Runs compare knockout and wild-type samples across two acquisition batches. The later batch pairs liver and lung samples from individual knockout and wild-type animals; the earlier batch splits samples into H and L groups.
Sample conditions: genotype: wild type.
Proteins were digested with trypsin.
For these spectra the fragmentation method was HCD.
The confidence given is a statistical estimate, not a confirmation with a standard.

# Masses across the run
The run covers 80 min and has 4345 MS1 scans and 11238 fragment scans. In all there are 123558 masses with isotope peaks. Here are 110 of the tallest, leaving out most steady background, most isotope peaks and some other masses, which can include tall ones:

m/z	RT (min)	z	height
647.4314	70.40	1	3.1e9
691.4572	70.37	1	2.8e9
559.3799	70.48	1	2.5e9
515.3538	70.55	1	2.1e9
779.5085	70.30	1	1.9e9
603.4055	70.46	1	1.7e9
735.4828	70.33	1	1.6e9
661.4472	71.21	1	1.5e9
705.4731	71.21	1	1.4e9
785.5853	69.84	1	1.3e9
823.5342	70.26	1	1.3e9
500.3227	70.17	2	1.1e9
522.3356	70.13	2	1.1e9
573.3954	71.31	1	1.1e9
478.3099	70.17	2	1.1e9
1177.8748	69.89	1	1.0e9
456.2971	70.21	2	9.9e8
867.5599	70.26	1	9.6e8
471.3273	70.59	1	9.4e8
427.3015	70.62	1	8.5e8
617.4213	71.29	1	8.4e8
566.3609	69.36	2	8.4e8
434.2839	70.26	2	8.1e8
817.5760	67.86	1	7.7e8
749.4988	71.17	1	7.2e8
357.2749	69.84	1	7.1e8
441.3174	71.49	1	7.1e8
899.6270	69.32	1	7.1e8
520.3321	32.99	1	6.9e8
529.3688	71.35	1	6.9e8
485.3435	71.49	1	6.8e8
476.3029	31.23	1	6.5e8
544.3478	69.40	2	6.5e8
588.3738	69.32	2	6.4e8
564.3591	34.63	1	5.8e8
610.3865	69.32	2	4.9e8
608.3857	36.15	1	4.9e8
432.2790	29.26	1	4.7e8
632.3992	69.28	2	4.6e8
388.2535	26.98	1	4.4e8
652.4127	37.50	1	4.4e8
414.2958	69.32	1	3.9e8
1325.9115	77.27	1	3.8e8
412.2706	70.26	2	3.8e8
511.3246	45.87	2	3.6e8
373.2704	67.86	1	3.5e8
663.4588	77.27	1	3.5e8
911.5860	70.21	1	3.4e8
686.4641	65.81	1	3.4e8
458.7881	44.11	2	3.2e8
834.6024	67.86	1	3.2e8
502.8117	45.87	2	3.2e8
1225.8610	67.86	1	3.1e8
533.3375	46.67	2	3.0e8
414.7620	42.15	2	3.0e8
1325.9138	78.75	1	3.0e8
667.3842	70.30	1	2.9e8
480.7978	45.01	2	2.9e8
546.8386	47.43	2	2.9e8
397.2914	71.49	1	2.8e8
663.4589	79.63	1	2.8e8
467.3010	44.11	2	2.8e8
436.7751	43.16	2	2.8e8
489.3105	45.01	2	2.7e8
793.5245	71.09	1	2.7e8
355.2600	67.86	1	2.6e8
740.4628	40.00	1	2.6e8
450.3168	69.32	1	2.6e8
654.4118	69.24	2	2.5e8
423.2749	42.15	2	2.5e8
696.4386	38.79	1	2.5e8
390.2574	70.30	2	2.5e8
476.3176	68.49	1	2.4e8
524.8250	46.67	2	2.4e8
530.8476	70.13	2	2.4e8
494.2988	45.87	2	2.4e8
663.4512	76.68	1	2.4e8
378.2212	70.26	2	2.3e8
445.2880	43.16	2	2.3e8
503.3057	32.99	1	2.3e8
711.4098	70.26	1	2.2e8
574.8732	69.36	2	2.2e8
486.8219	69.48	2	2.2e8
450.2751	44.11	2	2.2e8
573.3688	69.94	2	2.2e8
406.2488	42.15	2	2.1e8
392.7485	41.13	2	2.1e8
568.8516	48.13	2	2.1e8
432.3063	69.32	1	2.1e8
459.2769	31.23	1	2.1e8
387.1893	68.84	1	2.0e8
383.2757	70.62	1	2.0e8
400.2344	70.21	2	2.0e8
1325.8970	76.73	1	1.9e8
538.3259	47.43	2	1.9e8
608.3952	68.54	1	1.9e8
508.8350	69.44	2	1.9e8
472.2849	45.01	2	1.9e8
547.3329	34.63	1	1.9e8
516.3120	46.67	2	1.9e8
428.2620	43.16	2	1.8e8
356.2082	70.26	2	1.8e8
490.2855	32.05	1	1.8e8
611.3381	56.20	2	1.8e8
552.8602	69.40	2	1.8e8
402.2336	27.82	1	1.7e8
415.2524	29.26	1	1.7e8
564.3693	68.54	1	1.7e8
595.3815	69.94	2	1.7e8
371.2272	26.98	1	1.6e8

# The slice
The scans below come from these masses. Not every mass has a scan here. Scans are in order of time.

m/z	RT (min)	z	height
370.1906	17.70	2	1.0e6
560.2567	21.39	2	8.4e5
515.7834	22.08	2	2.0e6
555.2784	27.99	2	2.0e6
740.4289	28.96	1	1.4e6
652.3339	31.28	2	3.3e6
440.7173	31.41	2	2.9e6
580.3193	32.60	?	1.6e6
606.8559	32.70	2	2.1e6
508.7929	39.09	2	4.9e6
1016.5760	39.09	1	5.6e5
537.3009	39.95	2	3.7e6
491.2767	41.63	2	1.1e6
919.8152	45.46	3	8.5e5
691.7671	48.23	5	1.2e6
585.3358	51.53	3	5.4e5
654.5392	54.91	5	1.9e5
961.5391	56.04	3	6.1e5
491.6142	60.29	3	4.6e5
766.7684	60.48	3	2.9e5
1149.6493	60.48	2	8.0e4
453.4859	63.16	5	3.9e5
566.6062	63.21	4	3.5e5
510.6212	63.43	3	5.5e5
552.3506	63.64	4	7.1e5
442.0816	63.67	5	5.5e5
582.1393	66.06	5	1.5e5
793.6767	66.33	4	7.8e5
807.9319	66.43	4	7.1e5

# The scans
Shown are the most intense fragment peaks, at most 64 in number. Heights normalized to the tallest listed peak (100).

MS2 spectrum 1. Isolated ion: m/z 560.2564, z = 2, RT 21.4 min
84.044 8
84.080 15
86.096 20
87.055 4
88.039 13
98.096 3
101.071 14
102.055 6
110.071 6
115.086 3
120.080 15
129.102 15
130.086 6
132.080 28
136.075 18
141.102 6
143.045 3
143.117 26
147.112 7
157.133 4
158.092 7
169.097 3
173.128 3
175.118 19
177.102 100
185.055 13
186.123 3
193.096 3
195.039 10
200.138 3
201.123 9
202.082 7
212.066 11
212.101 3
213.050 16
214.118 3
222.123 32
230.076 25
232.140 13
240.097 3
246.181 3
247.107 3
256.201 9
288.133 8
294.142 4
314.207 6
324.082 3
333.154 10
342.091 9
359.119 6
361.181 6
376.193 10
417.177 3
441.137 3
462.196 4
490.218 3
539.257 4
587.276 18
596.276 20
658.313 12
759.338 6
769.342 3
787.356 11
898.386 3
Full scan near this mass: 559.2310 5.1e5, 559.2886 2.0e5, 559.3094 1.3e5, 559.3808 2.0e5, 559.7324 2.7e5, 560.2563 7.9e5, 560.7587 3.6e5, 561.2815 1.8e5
Best match: [+57.0215]-FQEAPEEGR (prob. 75%)
Annotated peaks: 177.102 a1, 175.118 y1, 587.276 y5, 120.080 imm(F), 101.071 imm(Q), 232.140 y2, 658.313 y6, 787.356 y7, 333.154 b2, 84.044 imm(E-H2O), 158.092 y1-NH3, 361.181 y3, 102.055 imm(E), 294.142 y5(2+), 462.196 b3, 898.386 y8-NH3, 769.342 y7-H2O

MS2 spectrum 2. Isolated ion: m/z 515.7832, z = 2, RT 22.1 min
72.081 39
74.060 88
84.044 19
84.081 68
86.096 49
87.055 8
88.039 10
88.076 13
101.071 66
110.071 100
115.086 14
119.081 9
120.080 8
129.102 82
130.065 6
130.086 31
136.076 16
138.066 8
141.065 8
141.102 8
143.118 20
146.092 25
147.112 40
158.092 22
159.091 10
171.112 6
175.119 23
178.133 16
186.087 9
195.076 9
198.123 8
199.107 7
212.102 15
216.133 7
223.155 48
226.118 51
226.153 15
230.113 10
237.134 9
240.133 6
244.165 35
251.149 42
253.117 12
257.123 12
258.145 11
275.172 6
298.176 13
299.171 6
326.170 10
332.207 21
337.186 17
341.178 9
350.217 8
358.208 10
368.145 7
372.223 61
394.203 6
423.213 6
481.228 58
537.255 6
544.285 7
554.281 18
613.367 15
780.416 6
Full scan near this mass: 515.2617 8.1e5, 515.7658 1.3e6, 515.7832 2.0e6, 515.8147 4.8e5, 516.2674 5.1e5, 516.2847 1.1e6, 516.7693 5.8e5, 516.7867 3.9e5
Best match: HLVHWNPK (prob. 99%)
Annotated peaks: 110.071 imm(H), 129.102 y1-H2O, 84.081 imm(K-NH3), 86.096 imm(L/I), 223.155 a2, 251.149 b2, 147.112 y1, 72.081 imm(V), 244.165 y2, 130.086 y1-NH3, 332.207 b3-H2O, 226.153 y2-H2O, 159.091 imm(W), 358.208 y3, 341.178 y5(2+), 350.217 b3, 87.055 imm(N), 544.285 y4, 537.255 internal VHWN, 780.416 y6, 394.203 b6(2+), 423.213 internal VHW

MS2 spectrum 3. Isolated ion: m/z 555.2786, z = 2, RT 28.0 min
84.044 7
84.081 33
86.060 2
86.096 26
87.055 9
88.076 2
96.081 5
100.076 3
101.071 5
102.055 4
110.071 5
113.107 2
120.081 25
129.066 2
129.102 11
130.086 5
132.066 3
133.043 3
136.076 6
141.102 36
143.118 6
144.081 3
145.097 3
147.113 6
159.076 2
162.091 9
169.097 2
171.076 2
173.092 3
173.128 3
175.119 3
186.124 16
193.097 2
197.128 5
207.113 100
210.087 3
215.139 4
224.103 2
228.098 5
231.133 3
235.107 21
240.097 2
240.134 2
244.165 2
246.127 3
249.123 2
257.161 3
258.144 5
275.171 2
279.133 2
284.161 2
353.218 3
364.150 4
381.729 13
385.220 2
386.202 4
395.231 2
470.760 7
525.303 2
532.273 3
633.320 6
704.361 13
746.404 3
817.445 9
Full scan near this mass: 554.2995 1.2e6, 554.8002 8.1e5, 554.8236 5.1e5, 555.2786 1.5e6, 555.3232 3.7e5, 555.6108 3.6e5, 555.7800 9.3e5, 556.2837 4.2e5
Best match: SFELTEQQK (prob. 90%)
Annotated peaks: 207.113 a2, 84.081 imm(K-NH3), 86.096 imm(L/I), 120.081 imm(F), 235.107 b2, 129.102 y1-H2O, 84.044 imm(E-H2O), 633.320 y5, 147.113 y1, 101.071 imm(Q), 130.086 y1-NH3, 197.128 internal LT-H2O, 258.144 y2-NH3, 102.055 imm(E), 364.150 b3, 386.202 y3-NH3, 215.139 internal LT, 746.404 y6, 532.273 y4, 257.161 y2-H2O, 385.220 y3-H2O, 275.171 y2

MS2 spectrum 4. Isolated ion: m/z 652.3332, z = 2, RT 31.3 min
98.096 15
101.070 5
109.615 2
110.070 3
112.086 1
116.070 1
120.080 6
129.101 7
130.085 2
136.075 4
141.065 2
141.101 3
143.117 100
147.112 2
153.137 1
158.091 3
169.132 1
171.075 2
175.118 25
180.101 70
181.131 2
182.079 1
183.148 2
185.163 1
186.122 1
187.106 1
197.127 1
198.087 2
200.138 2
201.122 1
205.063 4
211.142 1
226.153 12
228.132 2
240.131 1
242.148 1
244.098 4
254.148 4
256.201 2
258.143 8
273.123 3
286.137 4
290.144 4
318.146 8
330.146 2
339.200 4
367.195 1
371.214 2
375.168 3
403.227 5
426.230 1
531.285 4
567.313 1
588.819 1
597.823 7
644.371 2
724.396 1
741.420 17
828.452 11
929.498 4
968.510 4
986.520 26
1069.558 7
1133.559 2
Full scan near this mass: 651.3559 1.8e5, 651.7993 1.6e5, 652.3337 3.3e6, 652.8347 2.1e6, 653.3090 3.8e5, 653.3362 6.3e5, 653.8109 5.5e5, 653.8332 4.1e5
Best match: [+57.0215]-IM[+15.9949]GTSPLQIDR (prob. 90%)
Annotated peaks: 143.117 a1, 986.520 y9, 175.118 y1, 741.420 y6, 828.452 y7, 318.146 b2, 1069.558 y10-CH4SO, 101.070 imm(Q), 403.227 y3, 290.144 y2, 929.498 y8, 205.063 internal M[+15.9949]G, 968.510 y9-H2O, 531.285 y4, 339.200 internal PLQ, 286.137 internal TSP, 254.148 b2-CH4SO, 375.168 b3, 158.091 y1-NH3, 1133.559 y10, 371.214 y6(2+), 644.371 y5, 183.148 internal PL-CO, 426.230 internal SPLQ, 211.142 internal PL, 724.396 y6-NH3, 567.313 internal PLQID, 112.086 imm(R-NH3), 242.148 internal LQ

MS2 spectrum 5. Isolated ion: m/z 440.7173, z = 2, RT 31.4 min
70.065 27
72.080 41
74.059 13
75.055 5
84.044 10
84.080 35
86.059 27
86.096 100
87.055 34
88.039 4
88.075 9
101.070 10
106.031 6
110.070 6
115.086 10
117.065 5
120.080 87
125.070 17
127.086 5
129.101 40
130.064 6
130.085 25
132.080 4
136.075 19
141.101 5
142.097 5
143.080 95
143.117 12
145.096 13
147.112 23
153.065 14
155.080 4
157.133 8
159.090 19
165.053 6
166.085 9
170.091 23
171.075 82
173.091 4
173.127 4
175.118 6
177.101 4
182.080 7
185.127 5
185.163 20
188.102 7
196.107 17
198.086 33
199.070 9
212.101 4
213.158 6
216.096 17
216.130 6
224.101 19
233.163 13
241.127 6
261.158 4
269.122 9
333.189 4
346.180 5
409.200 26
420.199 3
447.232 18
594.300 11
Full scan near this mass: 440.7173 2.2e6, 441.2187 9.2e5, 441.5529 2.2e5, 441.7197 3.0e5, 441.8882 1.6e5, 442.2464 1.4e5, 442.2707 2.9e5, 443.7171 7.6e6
Best match: [+57.0215]-GTAFGGWK (prob. 70%)
Annotated peaks: 120.080 imm(F), 129.101 y1-H2O, 84.080 imm(K-NH3), 87.055 a1, 198.086 b2-H2O, 130.085 y1-NH3, 147.112 y1, 159.090 imm(W), 447.232 y4, 216.096 b2, 74.059 imm(T), 594.300 y5, 269.122 b3-H2O, 188.102 a2, 333.189 y2

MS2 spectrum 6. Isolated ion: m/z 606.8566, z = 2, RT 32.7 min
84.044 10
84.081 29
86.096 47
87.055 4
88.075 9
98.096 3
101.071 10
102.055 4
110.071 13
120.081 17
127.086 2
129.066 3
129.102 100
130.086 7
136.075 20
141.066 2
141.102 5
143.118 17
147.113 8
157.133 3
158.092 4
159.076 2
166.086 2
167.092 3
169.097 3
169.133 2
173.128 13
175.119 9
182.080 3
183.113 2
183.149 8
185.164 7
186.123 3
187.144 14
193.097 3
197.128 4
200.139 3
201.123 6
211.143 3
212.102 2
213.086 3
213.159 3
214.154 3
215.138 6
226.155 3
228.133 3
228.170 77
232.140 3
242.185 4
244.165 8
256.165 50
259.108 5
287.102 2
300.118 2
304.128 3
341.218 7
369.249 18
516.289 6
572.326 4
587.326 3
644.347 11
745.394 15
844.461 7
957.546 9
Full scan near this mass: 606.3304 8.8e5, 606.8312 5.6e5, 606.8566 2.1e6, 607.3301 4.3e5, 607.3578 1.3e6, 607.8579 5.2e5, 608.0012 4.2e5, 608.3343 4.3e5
Best match: [+57.0215]-VVLVTGAGGGLGR (prob. 70%)
Annotated peaks: 129.102 a1, 228.170 a2, 256.165 b2, 86.096 imm(L/I), 369.249 b3, 745.394 y9, 173.128 internal VT-CO, 644.347 y8, 101.071 internal GA-CO, 957.546 y11, 175.119 y1, 844.461 y10, 185.164 internal VL-CO, 201.123 internal VT, 516.289 y6, 158.092 y1-NH3, 587.326 y7, 228.133 internal GGL, 129.066 internal GA, 213.159 internal VL, 232.140 y2, 183.113 internal VT-H2O, 159.076 internal TG, 141.066 internal TG-H2O

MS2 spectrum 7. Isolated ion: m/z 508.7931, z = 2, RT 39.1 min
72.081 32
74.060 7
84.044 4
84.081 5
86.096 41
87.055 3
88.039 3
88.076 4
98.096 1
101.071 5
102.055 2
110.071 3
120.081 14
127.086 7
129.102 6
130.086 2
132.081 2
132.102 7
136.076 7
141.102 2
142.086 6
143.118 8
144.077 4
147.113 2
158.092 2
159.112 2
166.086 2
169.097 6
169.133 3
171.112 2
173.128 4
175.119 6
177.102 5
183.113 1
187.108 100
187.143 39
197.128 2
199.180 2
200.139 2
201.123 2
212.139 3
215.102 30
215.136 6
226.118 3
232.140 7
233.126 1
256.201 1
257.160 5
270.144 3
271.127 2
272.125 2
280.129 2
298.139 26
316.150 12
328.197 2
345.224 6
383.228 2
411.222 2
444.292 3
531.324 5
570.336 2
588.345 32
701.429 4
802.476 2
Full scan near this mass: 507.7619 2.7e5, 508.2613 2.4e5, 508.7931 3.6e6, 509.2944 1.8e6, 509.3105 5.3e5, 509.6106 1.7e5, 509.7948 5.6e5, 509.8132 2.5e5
Best match: DVTLGSVLGR (prob. 99%)
Annotated peaks: 187.108 a2, 86.096 imm(L/I), 72.081 imm(V), 588.345 y6, 215.102 b2, 298.139 b3-H2O, 316.150 b3, 143.118 internal LG-CO, 232.140 y2, 74.060 imm(T), 345.224 y3, 175.119 y1, 257.160 y5-H2O(2+), 531.324 y5, 701.429 y7, 173.128 internal VT-CO, 444.292 y4, 88.039 a1, 158.092 y1-NH3, 570.336 y6-H2O, 802.476 y8, 201.123 internal VT, 171.112 internal LG, 411.222 b4-H2O, 328.197 y3-NH3, 183.113 internal VT-H2O

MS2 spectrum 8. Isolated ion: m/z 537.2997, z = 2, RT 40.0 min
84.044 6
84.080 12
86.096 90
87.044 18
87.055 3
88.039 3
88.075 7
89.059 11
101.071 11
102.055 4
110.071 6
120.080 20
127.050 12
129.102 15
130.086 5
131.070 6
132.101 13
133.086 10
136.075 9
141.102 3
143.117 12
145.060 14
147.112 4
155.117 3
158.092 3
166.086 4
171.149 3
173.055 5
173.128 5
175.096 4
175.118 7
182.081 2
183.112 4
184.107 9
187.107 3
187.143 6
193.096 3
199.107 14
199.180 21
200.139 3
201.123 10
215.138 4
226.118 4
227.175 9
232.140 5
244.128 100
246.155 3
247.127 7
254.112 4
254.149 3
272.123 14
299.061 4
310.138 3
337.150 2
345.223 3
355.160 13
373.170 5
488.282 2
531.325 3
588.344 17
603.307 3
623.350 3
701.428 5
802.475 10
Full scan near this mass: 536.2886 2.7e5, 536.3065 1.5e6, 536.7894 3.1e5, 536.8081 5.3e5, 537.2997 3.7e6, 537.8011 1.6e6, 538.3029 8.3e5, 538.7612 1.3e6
Compared with scan 7, this peptide measures about 57.01 Da heavier. Shared peaks include that scan's y1, y2, y3, y5, y6, y7 and y8. Shifted by that mass: scan 7's b2 to 272.123, b3 to 373.170.
Best match: [+57.0215]-DVTLGSVLGR (prob. 85%); else D[+57.0215]VTLGSVLGR (prob. 5%)
Annotated peaks, taking the likeliest candidate: 244.128 a2, 86.096 imm(L/I), 588.344 y6, 272.123 b2, 145.060 a1, 355.160 b3-H2O, 802.475 y8, 201.123 internal VT, 175.118 y1, 187.143 internal TL-CO, 173.055 b1, 232.140 y2, 173.128 internal VT-CO, 701.428 y7, 373.170 b3, 215.138 internal TL, 254.112 b2-H2O, 183.112 internal VT-H2O, 345.223 y3, 531.325 y5, 158.092 y1-NH3, 88.039 imm(D), 187.107 internal SV

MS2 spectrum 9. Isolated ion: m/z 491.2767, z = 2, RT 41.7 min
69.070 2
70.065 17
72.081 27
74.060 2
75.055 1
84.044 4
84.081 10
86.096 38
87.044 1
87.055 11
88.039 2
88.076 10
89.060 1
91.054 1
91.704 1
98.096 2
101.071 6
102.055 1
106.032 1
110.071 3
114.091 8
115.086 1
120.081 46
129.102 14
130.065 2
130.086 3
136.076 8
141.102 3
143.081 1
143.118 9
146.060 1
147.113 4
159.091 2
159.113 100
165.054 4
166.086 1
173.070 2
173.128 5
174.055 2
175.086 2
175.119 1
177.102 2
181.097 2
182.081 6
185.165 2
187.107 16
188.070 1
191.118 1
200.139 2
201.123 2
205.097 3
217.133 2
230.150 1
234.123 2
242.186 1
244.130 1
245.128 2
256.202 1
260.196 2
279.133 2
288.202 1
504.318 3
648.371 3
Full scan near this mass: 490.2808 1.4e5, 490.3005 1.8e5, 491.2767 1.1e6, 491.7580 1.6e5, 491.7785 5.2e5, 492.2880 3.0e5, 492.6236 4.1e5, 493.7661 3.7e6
Best match: SVFGSPFLK (prob. 55%)
Annotated peaks: 159.113 a2, 120.081 imm(F), 86.096 imm(L/I), 72.081 imm(V), 70.065 imm(P), 187.107 b2, 129.102 y1-H2O, 84.081 imm(K-NH3), 147.113 y1, 130.086 y1-NH3, 205.097 internal FG, 504.318 y4, 648.371 y6, 245.128 internal PF, 260.196 y2, 217.133 internal PF-CO, 177.102 internal FG-CO, 242.186 y2-H2O

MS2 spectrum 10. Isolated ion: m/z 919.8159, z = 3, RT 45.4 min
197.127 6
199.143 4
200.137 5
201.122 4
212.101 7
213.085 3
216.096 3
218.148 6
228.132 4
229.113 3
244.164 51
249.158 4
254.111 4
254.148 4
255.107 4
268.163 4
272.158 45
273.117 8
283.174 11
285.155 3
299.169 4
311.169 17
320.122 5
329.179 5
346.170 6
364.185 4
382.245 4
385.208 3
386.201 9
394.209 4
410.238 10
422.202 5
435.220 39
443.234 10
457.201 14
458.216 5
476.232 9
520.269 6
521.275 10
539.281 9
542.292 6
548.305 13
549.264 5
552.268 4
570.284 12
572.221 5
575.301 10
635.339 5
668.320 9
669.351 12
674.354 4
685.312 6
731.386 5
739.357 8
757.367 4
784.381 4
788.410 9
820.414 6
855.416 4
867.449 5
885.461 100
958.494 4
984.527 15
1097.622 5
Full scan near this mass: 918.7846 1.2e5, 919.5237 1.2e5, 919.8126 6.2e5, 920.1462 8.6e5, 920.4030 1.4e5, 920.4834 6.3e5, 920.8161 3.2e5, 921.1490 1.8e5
Best match: [+57.0215]-TIYISGQVGLDPSSGQLVPGGVVEEAK (prob. 75%)
Annotated peaks: 885.461 y9, 244.164 a2, 272.158 b2, 435.220 b3, 311.169 internal VPGG, 984.527 y10, 457.201 internal PSSGQ, 548.305 b4, 570.284 internal PSSGQL, 575.301 y5, 410.238 internal PGGVV, 443.234 y9(2+), 476.232 y4, 386.201 internal ISGQ, 539.281 internal PGGVVE, 788.410 y8, 273.117 internal SGQ, 212.101 internal PGG, 197.127 internal VP, 820.414 b7, 218.148 y2, 731.386 y7, 867.449 y9-H2O, 635.339 b5, 458.216 y4-H2O, 200.137 y2-H2O, 329.179 y3-H2O, 1097.622 y11, 364.185 internal YIS, 228.132 internal QV, 254.148 b2-H2O, 958.494 b9-H2O, 201.122 y2-NH3, 255.107 internal SGQ-H2O, 199.143 internal VV, 299.169 internal GQL, 385.208 internal VGLD, 285.155 internal GQV, 213.085 internal DP

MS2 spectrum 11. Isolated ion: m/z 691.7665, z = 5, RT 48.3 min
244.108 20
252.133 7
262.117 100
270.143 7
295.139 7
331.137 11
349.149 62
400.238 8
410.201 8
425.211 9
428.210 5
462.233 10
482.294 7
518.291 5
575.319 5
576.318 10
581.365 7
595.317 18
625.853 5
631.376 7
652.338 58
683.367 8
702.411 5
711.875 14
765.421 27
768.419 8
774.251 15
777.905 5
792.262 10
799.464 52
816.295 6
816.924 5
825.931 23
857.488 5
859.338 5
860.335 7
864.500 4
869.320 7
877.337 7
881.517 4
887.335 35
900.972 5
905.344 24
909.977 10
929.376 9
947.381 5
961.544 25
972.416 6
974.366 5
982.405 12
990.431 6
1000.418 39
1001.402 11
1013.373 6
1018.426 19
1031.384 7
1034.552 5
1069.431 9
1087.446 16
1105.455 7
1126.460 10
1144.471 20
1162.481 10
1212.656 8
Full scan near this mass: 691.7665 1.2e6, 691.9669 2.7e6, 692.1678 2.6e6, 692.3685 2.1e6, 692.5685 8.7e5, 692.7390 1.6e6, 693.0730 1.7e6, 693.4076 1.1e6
Best match: KRPIH[+57.0215]LSFDVDGLDPAFTPATGTPVLGGLSYR (prob. 15%); else [+57.0215]-KRPIHLSFDVDGLDPAFTPATGTPVLGGLSYR (prob. 10%)
Annotated peaks, taking the likeliest candidate: 652.338 y6, 765.421 y7, 961.544 y9, 825.931 b14(2+), 595.317 y5, 711.875 b12(2+), 576.318 b9(2+), 909.977 b16(2+), 425.211 y3, 683.367 b11(2+), 768.419 b13(2+), 252.133 internal TPA-H2O, 270.143 internal TPA, 428.210 internal PATGT, 625.853 b10(2+), 900.972 b16-H2O(2+), 816.924 b14-H2O(2+), 864.500 y8

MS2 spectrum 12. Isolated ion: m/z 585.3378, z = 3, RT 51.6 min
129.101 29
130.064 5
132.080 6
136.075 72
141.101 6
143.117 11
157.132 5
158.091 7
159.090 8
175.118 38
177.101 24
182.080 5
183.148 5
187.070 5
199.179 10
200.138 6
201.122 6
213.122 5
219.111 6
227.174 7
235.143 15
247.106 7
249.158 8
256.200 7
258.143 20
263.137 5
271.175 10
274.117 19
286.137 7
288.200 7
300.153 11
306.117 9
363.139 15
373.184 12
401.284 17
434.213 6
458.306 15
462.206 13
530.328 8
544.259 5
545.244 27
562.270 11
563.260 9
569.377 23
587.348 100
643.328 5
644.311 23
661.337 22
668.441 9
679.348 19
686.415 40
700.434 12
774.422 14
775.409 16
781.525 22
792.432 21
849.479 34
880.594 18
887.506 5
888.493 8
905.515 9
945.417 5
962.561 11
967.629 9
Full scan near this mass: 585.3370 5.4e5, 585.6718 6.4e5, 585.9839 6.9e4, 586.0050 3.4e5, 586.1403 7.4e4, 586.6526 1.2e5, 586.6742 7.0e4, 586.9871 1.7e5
Best match: QH[+57.0215]GVTVILYVGEILR (prob. 55%); else [+57.0215]-QHGVTVILYVGEILR (prob. 15%)
Annotated peaks, taking the likeliest candidate: 587.348 y5, 136.075 imm(Y), 686.415 y6, 175.118 y1, 849.479 y7, 661.337 b6-H2O, 792.432 b7, 258.143 internal GVT, 679.348 b6, 401.284 y3, 775.409 b7-NH3, 363.139 b3-NH3, 235.143 internal YV-CO, 774.422 b7-H2O, 462.206 b4-NH3, 562.270 b5-H2O, 300.153 internal GEI, 962.561 y8, 271.175 y2-NH3, 199.179 internal IL-CO, 306.117 b2-NH3, 563.260 b5-NH3, 905.515 b8, 530.328 y4, 888.493 b8-NH3, 288.200 y2, 227.174 internal IL, 286.137 internal VGE, 158.091 y1-NH3, 201.122 internal VT, 263.137 internal YV, 887.506 b8-H2O, 187.070 internal GE

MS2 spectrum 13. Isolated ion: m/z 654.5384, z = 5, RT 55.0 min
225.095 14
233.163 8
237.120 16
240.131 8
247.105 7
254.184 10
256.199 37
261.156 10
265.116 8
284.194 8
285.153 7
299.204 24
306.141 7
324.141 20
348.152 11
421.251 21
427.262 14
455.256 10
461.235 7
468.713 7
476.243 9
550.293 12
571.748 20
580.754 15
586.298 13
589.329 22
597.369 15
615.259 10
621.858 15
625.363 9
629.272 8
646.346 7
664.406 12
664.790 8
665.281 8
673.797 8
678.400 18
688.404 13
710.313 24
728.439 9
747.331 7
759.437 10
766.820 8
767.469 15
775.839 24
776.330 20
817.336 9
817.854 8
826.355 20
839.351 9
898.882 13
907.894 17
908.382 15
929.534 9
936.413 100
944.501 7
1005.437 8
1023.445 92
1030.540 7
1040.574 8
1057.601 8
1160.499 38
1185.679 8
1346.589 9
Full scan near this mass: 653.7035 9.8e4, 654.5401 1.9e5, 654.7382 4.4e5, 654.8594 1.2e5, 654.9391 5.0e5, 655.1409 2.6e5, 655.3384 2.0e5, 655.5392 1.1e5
Best match: [+57.0215]-IKQGLGLKFAELVYTGFWHSPEC[+57.0215]EFVR (prob. 75%)
Annotated peaks: 936.413 y7, 1023.445 y8, 1160.499 y9, 775.839 y12(2+), 299.204 b2, 710.313 y5, 421.251 y3, 571.748 y9-H2O(2+), 324.141 internal WH, 826.355 y13(2+), 678.400 b12(2+), 907.894 y14(2+), 237.120 internal YT-CO, 580.754 y9(2+), 621.858 b11(2+), 767.469 b7, 597.369 b5, 225.095 internal HS, 427.262 b3, 898.882 y14-H2O(2+), 550.293 y4, 348.152 internal FAE, 476.243 internal KFAE, 839.351 y6, 1346.589 y10, 665.281 y10-NH3(2+), 265.116 internal YT, 817.854 y13-NH3(2+), 673.797 y10(2+), 284.194 internal LGL, 1005.437 y8-H2O, 664.790 y10-H2O(2+), 306.141 internal TGF, 461.235 internal FAEL, 747.331 y11(2+), 247.105 internal YT-H2O, 468.713 y7(2+)

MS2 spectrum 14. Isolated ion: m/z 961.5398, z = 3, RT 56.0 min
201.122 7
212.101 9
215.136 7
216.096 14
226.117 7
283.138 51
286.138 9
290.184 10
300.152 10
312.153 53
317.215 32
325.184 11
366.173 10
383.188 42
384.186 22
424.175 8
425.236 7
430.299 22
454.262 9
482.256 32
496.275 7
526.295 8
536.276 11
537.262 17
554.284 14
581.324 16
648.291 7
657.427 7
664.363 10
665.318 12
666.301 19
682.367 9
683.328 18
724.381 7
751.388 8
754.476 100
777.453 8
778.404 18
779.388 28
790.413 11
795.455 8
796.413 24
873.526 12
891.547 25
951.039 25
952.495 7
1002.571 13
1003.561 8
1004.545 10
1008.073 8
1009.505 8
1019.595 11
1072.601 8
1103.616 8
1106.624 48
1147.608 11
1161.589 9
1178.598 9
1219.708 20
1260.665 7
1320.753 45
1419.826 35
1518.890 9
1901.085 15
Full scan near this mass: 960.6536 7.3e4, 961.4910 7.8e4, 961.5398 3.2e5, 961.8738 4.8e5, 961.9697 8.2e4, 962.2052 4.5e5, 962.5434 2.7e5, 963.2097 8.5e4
Best match: SVPANTGLELPVDAVVTLSQHPNIIGLK (prob. 90%)
Annotated peaks: 754.476 y7, 312.153 internal PVD, 283.138 internal PAN, 1106.624 y10, 1320.753 y12, 383.188 internal PVDA, 1419.826 y13, 482.256 internal PVDAV, 317.215 y3, 951.039 y18(2+), 430.299 y4, 384.186 internal PANT, 1219.708 y11, 581.324 internal PVDAVV, 1901.085 y18, 1002.571 y9-NH3, 325.184 internal PNI, 1019.595 y9, 300.152 internal GLE, 1518.890 y14, 1161.589 b23-H2O(2+), 286.138 internal VDA, 425.236 internal LPVD, 657.427 y6

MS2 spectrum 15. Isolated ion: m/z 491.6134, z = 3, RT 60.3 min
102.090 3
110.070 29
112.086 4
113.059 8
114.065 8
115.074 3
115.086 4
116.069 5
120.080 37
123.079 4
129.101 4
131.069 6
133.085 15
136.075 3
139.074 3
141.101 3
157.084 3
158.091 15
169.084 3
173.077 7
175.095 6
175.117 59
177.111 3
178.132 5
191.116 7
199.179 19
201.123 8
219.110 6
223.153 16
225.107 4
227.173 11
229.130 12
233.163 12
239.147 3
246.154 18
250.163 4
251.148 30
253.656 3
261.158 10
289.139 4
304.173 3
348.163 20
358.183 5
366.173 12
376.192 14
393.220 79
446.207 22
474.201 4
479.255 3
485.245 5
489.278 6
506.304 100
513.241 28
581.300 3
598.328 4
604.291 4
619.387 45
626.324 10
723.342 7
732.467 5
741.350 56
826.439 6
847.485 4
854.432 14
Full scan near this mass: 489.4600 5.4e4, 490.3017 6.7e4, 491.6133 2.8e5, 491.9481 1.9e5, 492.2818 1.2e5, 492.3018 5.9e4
Best match: HLDFLDILLFAR (prob. 99%)
Annotated peaks: 506.304 y4, 393.220 y3, 175.117 y1, 741.350 b6, 619.387 y5, 120.080 imm(F), 251.148 b2, 110.070 imm(H), 513.241 b4, 348.163 b3-H2O, 199.179 internal IL-CO, 246.154 y2, 223.153 a2, 158.091 y1-NH3, 854.432 b7, 376.192 y3-NH3, 366.173 b3, 229.130 y2-NH3, 233.163 internal FL-CO, 227.173 internal IL, 261.158 internal FL, 626.324 b5, 191.116 internal FA-CO, 723.342 b6-H2O, 489.278 y4-NH3, 826.439 a7, 219.110 internal FA, 732.467 y6, 485.245 a4, 598.328 a5, 112.086 imm(R-NH3), 253.656 y4(2+)

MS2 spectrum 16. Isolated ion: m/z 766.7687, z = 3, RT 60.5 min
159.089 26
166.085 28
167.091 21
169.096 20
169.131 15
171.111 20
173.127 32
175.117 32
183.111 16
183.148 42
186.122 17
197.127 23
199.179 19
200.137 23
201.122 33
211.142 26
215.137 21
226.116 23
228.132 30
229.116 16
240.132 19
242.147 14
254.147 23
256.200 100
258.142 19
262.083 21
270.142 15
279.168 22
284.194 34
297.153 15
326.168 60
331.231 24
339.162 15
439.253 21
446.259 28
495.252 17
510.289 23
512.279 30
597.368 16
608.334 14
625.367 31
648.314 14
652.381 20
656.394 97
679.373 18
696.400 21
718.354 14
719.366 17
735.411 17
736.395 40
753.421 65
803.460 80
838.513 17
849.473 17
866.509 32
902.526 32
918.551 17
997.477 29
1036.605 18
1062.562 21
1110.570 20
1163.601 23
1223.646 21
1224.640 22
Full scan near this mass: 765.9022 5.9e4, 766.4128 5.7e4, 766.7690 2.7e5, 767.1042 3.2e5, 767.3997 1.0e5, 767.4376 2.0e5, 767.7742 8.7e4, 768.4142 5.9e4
Best match: [+57.0215]-LINGGIAGLIGVTC[+57.0215]VFPIDLAK (prob. 85%)
Annotated peaks: 256.200 a2, 656.394 y6, 803.460 y7, 753.421 b8, 326.168 internal PID, 183.148 internal PI-CO, 736.395 b8-NH3, 284.194 b2, 201.122 y2-NH3, 866.509 b9, 902.526 y8, 625.367 b6, 512.279 b5, 228.132 internal IN, 446.259 y4, 211.142 internal PI, 331.231 y3, 510.289 internal PIDLA, 1163.601 y10, 200.137 y2-H2O, 439.253 internal PIDL, 696.400 b7, 1062.562 y9, 262.083 internal TC[+57.0215], 171.111 b1, 258.142 internal GVT, 240.132 internal GVT-H2O, 679.373 b7-NH3, 1036.605 b11, 495.252 b5-NH3, 849.473 b9-NH3, 735.411 b8-H2O, 838.513 a9, 597.368 a6, 229.116 internal ID, 608.334 b6-NH3, 242.147 internal GIA

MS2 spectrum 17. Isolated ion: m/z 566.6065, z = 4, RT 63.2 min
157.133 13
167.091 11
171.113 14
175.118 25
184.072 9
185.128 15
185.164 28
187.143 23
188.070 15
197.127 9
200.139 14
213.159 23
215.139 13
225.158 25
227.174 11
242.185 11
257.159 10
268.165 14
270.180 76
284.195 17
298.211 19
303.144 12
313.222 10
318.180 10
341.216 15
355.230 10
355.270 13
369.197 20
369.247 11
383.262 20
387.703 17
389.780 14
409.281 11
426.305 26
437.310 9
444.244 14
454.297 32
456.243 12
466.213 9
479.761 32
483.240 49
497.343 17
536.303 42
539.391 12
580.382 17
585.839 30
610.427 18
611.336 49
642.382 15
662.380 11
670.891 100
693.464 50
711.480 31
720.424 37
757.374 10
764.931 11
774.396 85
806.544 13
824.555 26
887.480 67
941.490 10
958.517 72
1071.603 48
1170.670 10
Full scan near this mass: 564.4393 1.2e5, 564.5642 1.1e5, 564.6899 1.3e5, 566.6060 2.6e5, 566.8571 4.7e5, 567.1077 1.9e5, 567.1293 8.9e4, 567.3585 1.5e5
Best match: AKLLALTLVGLVLALYKNH[+57.0215]R (prob. 90%)
Annotated peaks: 670.891 y11(2+), 774.396 y5, 270.180 internal LVG, 958.517 y7, 887.480 y6, 693.464 b7-H2O, 611.336 y4, 483.240 y3, 1071.603 y8, 536.303 y8(2+), 720.424 y12(2+), 479.761 y7(2+), 711.480 b7, 585.839 y9(2+), 185.164 internal LV-CO, 824.555 b8, 426.305 b4, 175.118 y1, 213.159 internal LV, 187.143 internal LT-CO, 383.262 internal LVGL, 369.197 y2, 298.211 internal LLA, 610.427 b6, 284.195 internal VLA, 387.703 y5(2+), 497.343 b5, 642.382 y10(2+), 185.128 internal LA, 171.113 internal GL, 444.244 y6(2+), 200.139 b2, 157.133 internal LA-CO, 806.544 b8-H2O, 355.270 internal KLL, 215.139 internal LT, 227.174 internal LL, 369.247 internal VGLV, 242.185 internal KL, 662.380 y11-NH3(2+), 409.281 b4-NH3, 941.490 y7-NH3, 1170.670 y9, 313.222 b3, 757.374 y5-NH3, 197.127 internal LT-H2O, 466.213 y3-NH3

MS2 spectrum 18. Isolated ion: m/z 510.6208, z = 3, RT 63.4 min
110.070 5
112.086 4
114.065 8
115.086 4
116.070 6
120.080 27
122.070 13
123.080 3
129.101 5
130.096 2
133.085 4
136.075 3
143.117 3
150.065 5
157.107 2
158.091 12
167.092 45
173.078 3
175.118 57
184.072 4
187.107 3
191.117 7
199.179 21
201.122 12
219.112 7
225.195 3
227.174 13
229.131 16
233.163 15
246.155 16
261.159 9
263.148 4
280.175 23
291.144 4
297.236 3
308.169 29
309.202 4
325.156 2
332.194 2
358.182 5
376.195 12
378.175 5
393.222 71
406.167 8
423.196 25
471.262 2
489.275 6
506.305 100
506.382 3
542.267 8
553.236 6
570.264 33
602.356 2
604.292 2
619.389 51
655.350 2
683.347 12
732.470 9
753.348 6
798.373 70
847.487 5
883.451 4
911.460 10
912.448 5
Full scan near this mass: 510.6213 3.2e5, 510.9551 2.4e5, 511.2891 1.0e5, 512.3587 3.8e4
Compared with scan 15, the neutral mass is about 57.02 Da heavier. Shared peaks include that scan's y1, y2, y3, y4, y5 and y6. Moved by the same mass: scan 15's b2 to 308.169, b3 to 423.196, b4 to 570.264, b5 to 683.347, b6 to 798.373.
Best match: [+57.0215]-HLDFLDILLFAR (prob. 60%); else H[+57.0215]LDFLDILLFAR (prob. 15%)
Annotated peaks, taking the likeliest candidate: 506.305 y4, 393.222 y3, 798.373 b6, 175.118 y1, 619.389 y5, 167.092 a1, 570.264 b4, 308.169 b2, 120.080 imm(F), 423.196 b3, 280.175 a2, 199.179 internal IL-CO, 246.155 y2, 229.131 y2-NH3, 233.163 internal FL-CO, 227.174 internal IL, 376.195 y3-NH3, 683.347 b5, 158.091 y1-NH3, 911.460 b7, 261.159 internal FL, 732.470 y6, 542.267 a4, 191.117 internal FA-CO, 219.112 internal FA, 489.275 y4-NH3, 110.070 imm(H), 112.086 imm(R-NH3), 655.350 a5, 332.194 internal LFA, 157.107 y1-H2O, 602.356 y5-NH3

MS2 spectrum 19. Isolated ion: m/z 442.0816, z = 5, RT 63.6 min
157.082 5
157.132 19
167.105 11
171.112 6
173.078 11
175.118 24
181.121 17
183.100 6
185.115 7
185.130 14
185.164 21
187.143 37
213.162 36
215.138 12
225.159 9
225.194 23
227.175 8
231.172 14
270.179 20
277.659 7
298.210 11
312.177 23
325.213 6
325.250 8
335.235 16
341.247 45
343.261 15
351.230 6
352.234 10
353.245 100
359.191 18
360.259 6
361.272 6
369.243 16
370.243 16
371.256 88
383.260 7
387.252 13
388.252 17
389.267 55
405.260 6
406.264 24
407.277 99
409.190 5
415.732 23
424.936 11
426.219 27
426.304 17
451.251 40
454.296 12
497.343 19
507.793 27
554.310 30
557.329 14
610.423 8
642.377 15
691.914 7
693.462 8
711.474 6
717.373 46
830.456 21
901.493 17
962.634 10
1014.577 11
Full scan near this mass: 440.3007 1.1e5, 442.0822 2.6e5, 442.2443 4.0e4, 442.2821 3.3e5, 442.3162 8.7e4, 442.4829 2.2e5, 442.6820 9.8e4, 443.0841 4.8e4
Relative to scan 17, the neutral mass is about 57.03 Da lighter. Recurring here: that scan's b4, b5, b6, b7 and y1. Shifted by that mass, divided by the ion's charge: scan 17's y2 to 312.177, y3 to 426.219, y4 to 554.310, y5 to 717.373, y5(2+) to 359.191.
Best match: AKLLALTLVGLVLALYKNHR (prob. 99%)
Annotated peaks: 717.373 y5, 451.251 y7(2+), 554.310 y4, 426.219 y3, 507.793 y8(2+), 175.118 y1, 312.177 y2, 415.732 y6(2+), 830.456 y6, 270.179 internal LVG, 497.343 b5, 359.191 y5(2+), 426.304 b4, 901.493 y7, 642.377 y11(2+), 557.329 y9(2+), 298.210 internal LLA, 1014.577 y8, 962.634 b10-H2O, 693.462 b7-H2O, 610.423 b6, 691.914 y12(2+), 277.659 y4(2+), 383.260 internal LVGL, 711.474 b7, 409.190 y3-NH3

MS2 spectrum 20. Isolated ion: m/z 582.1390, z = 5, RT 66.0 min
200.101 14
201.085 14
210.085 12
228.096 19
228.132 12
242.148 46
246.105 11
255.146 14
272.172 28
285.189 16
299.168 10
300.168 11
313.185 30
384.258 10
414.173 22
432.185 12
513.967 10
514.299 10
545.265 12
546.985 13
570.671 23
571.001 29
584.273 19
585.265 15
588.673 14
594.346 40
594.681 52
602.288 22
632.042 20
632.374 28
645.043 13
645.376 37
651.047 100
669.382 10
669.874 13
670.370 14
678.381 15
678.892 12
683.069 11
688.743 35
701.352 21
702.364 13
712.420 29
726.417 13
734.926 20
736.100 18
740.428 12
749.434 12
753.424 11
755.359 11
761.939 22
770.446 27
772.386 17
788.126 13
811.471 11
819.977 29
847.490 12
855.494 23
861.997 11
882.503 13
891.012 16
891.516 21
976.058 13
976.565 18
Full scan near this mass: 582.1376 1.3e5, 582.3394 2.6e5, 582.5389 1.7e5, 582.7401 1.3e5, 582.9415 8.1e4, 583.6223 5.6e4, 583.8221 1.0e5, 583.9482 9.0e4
Best match: [+57.0215]-STWLGVAALGLAAVALGTVAWRRTRPR (prob. 75%)
Annotated peaks: 651.047 y18(3+), 594.681 y16(3+)+i, 242.148 internal VAA, 594.346 y16(3+), 688.743 y19(3+), 313.185 internal AALG, 819.977 y14(2+), 712.420 y20(3+), 571.001 y15(3+)+i, 272.172 y2, 632.374 y17(3+)+i, 770.446 y13(2+), 570.671 y15(3+), 855.494 y15(2+), 414.173 b3-H2O, 761.939 y13-NH3(2+), 602.288 b5, 891.516 y16(2+)+i, 701.352 b6, 632.042 y17(3+), 734.926 y12(2+), 228.096 b2-H2O, 584.273 b5-H2O, 736.100 y21(3+), 976.565 y18(2+)+i, 772.386 b7, 891.012 y16(2+), 678.381 y11(2+), 670.370 y11-NH3(2+)+i, 255.146 y2-NH3, 726.417 y12-NH3(2+), 546.985 y14(3+), 976.058 y18(2+), 882.503 y16-NH3(2+), 669.874 y11-NH3(2+), 788.126 y23(3+), 432.185 b3, 545.265 b4, 228.132 internal GVA, 811.471 y14-NH3(2+), 300.168 internal WL, 246.105 b2, 514.299 y7(2+), 669.382 y11-H2O(2+), 299.168 internal GVAA, 513.967 y13(3+)

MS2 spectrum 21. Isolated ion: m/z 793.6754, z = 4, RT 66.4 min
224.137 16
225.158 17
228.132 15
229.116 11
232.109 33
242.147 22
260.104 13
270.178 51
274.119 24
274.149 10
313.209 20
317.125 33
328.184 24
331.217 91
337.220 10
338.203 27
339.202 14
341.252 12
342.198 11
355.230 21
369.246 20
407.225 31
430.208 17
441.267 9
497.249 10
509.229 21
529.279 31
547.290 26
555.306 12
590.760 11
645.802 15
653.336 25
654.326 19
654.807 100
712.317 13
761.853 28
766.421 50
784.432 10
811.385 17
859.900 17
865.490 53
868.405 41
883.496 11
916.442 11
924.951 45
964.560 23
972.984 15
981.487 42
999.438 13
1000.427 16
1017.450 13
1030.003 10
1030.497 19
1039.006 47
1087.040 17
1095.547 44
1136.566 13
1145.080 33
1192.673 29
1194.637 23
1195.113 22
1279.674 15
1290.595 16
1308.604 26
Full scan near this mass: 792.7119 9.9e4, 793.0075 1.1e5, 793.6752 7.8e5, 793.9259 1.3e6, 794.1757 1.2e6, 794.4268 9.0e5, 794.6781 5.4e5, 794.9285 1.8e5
Best match: QILC[+57.0215]VGLVVLDIINVVDKYPEEDTDRR (prob. 99%)
Annotated peaks: 654.807 y10(2+), 331.217 y2, 865.490 b8-H2O, 270.178 internal VGL, 766.421 b7-H2O, 1039.006 y17(2+), 924.951 y15(2+), 1095.547 y18(2+), 981.487 y16(2+), 868.405 y14(2+), 1145.080 y19(2+), 317.125 internal C[+57.0215]VG, 232.109 internal C[+57.0215]V-CO, 529.279 y4-H2O, 1192.673 b11-H2O, 761.853 y12(2+), 338.203 b3-NH3, 547.290 y4, 1308.604 y10, 653.336 b6-H2O, 274.119 internal LC[+57.0215], 328.184 internal VLD, 964.560 b9-H2O, 242.147 b2, 509.229 y8(2+), 355.230 b3, 369.246 internal VGLV, 313.209 y2-H2O, 1030.497 y17-NH3(2+), 654.326 b6-NH3, 859.900 y14-NH3(2+), 811.385 y13(2+), 1087.040 y18-NH3(2+), 430.208 internal LC[+57.0215]VG, 1000.427 y8-NH3, 224.137 b2-H2O, 1290.595 y10-H2O, 1279.674 y22(2+), 228.132 internal IN, 972.984 y16-NH3(2+), 645.802 y10-H2O(2+), 1017.450 y8, 260.104 internal C[+57.0215]V, 712.317 y11(2+), 999.438 y8-H2O, 1136.566 y19-NH3(2+), 916.442 y15-NH3(2+), 883.496 b8, 229.116 internal LD, 590.760 y9(2+), 342.198 internal LDI, 337.220 b3-H2O, 784.432 b7, 497.249 b4-H2O, 1030.003 y17-H2O(2+), 274.149 y4(2+), 441.267 internal VLDI

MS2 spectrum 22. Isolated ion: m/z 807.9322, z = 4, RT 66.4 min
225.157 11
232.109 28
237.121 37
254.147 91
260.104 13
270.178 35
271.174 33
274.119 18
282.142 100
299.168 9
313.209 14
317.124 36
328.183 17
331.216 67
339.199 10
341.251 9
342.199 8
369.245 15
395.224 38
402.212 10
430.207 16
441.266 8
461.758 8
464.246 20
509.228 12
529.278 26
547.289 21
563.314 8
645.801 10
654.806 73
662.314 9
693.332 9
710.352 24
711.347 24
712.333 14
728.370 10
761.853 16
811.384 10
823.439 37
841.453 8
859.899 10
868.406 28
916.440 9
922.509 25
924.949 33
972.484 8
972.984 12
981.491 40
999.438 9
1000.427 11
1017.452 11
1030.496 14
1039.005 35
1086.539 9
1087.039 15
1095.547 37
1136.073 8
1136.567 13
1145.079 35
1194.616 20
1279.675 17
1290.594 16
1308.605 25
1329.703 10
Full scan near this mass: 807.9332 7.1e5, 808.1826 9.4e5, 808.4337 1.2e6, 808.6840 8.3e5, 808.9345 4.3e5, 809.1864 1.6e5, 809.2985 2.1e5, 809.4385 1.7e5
Best match: [+57.0215]-QILC[+57.0215]VGLVVLDIINVVDKYPEEDTDRR (prob. 50%)
Annotated peaks: 282.142 b2-NH3, 654.806 y10(2+), 331.216 y2, 981.491 y16(2+), 395.224 b3-NH3, 823.439 b7-H2O, 1095.547 y18(2+), 317.124 internal C[+57.0215]VG, 1039.005 y17(2+), 1145.079 y19(2+), 270.178 internal VGL, 271.174 a2, 924.949 y15(2+), 232.109 internal C[+57.0215]V-CO, 868.406 y14(2+), 529.278 y4-H2O, 1308.605 y10, 922.509 b8-H2O, 711.347 b6-NH3, 710.352 b6-H2O, 547.289 y4, 1194.616 y20(2+), 274.119 internal LC[+57.0215], 1279.675 y22(2+), 328.183 internal VLD, 761.853 y12(2+), 430.207 internal LC[+57.0215]VG, 1290.594 y10-H2O, 369.245 internal VGLV, 1087.039 y18-NH3(2+), 1030.496 y17-NH3(2+), 313.209 y2-H2O, 1136.567 y19-NH3(2+), 260.104 internal C[+57.0215]V, 509.228 y8(2+), 972.984 y16-NH3(2+), 1000.427 y8-NH3, 1017.452 y8, 859.899 y14-NH3(2+), 645.801 y10-H2O(2+), 728.370 b6, 811.384 y13(2+), 299.168 b2, 662.314 y5, 1086.539 y18-H2O(2+), 916.440 y15-NH3(2+), 999.438 y8-H2O, 342.199 internal LDI, 1136.073 y19-H2O(2+), 841.453 b7, 972.484 y16-H2O(2+), 441.266 internal VLDI

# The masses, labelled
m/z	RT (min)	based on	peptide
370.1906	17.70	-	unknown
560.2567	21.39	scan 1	[+57.0215]-FQEAPEEGR (uncertain)
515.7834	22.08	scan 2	HLVHWNPK
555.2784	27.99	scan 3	SFELTEQQK
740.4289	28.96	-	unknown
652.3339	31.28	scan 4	[+57.0215]-IM[+15.9949]GTSPLQIDR
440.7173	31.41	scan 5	[+57.0215]-GTAFGGWK (uncertain)
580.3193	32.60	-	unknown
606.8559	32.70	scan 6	[+57.0215]-VVLVTGAGGGLGR (uncertain)
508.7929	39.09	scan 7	DVTLGSVLGR
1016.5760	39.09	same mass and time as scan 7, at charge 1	DVTLGSVLGR
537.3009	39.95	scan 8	[+57.0215]-DVTLGSVLGR (site uncertain)
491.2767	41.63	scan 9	SVFGSPFLK (uncertain)
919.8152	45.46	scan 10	[+57.0215]-TIYISGQVGLDPSSGQLVPGGVVEEAK (uncertain)
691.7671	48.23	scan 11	KRPIH[+57.0215]LSFDVDGLDPAFTPATGTPVLGGLSYR (only a guess)
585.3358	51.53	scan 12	QH[+57.0215]GVTVILYVGEILR (uncertain)
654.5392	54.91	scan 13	[+57.0215]-IKQGLGLKFAELVYTGFWHSPEC[+57.0215]EFVR (uncertain)
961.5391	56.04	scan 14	SVPANTGLELPVDAVVTLSQHPNIIGLK
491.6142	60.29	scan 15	HLDFLDILLFAR
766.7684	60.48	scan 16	[+57.0215]-LINGGIAGLIGVTC[+57.0215]VFPIDLAK
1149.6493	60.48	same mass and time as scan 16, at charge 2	[+57.0215]-LINGGIAGLIGVTC[+57.0215]VFPIDLAK
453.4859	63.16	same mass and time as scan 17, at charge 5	AKLLALTLVGLVLALYKNH[+57.0215]R
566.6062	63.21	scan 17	AKLLALTLVGLVLALYKNH[+57.0215]R
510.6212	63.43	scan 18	[+57.0215]-HLDFLDILLFAR (uncertain)
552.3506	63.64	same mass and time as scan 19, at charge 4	AKLLALTLVGLVLALYKNHR
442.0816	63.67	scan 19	AKLLALTLVGLVLALYKNHR
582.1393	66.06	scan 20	[+57.0215]-STWLGVAALGLAAVALGTVAWRRTRPR (uncertain)
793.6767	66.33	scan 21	QILC[+57.0215]VGLVVLDIINVVDKYPEEDTDRR
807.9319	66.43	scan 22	[+57.0215]-QILC[+57.0215]VGLVVLDIINVVDKYPEEDTDRR (only a guess)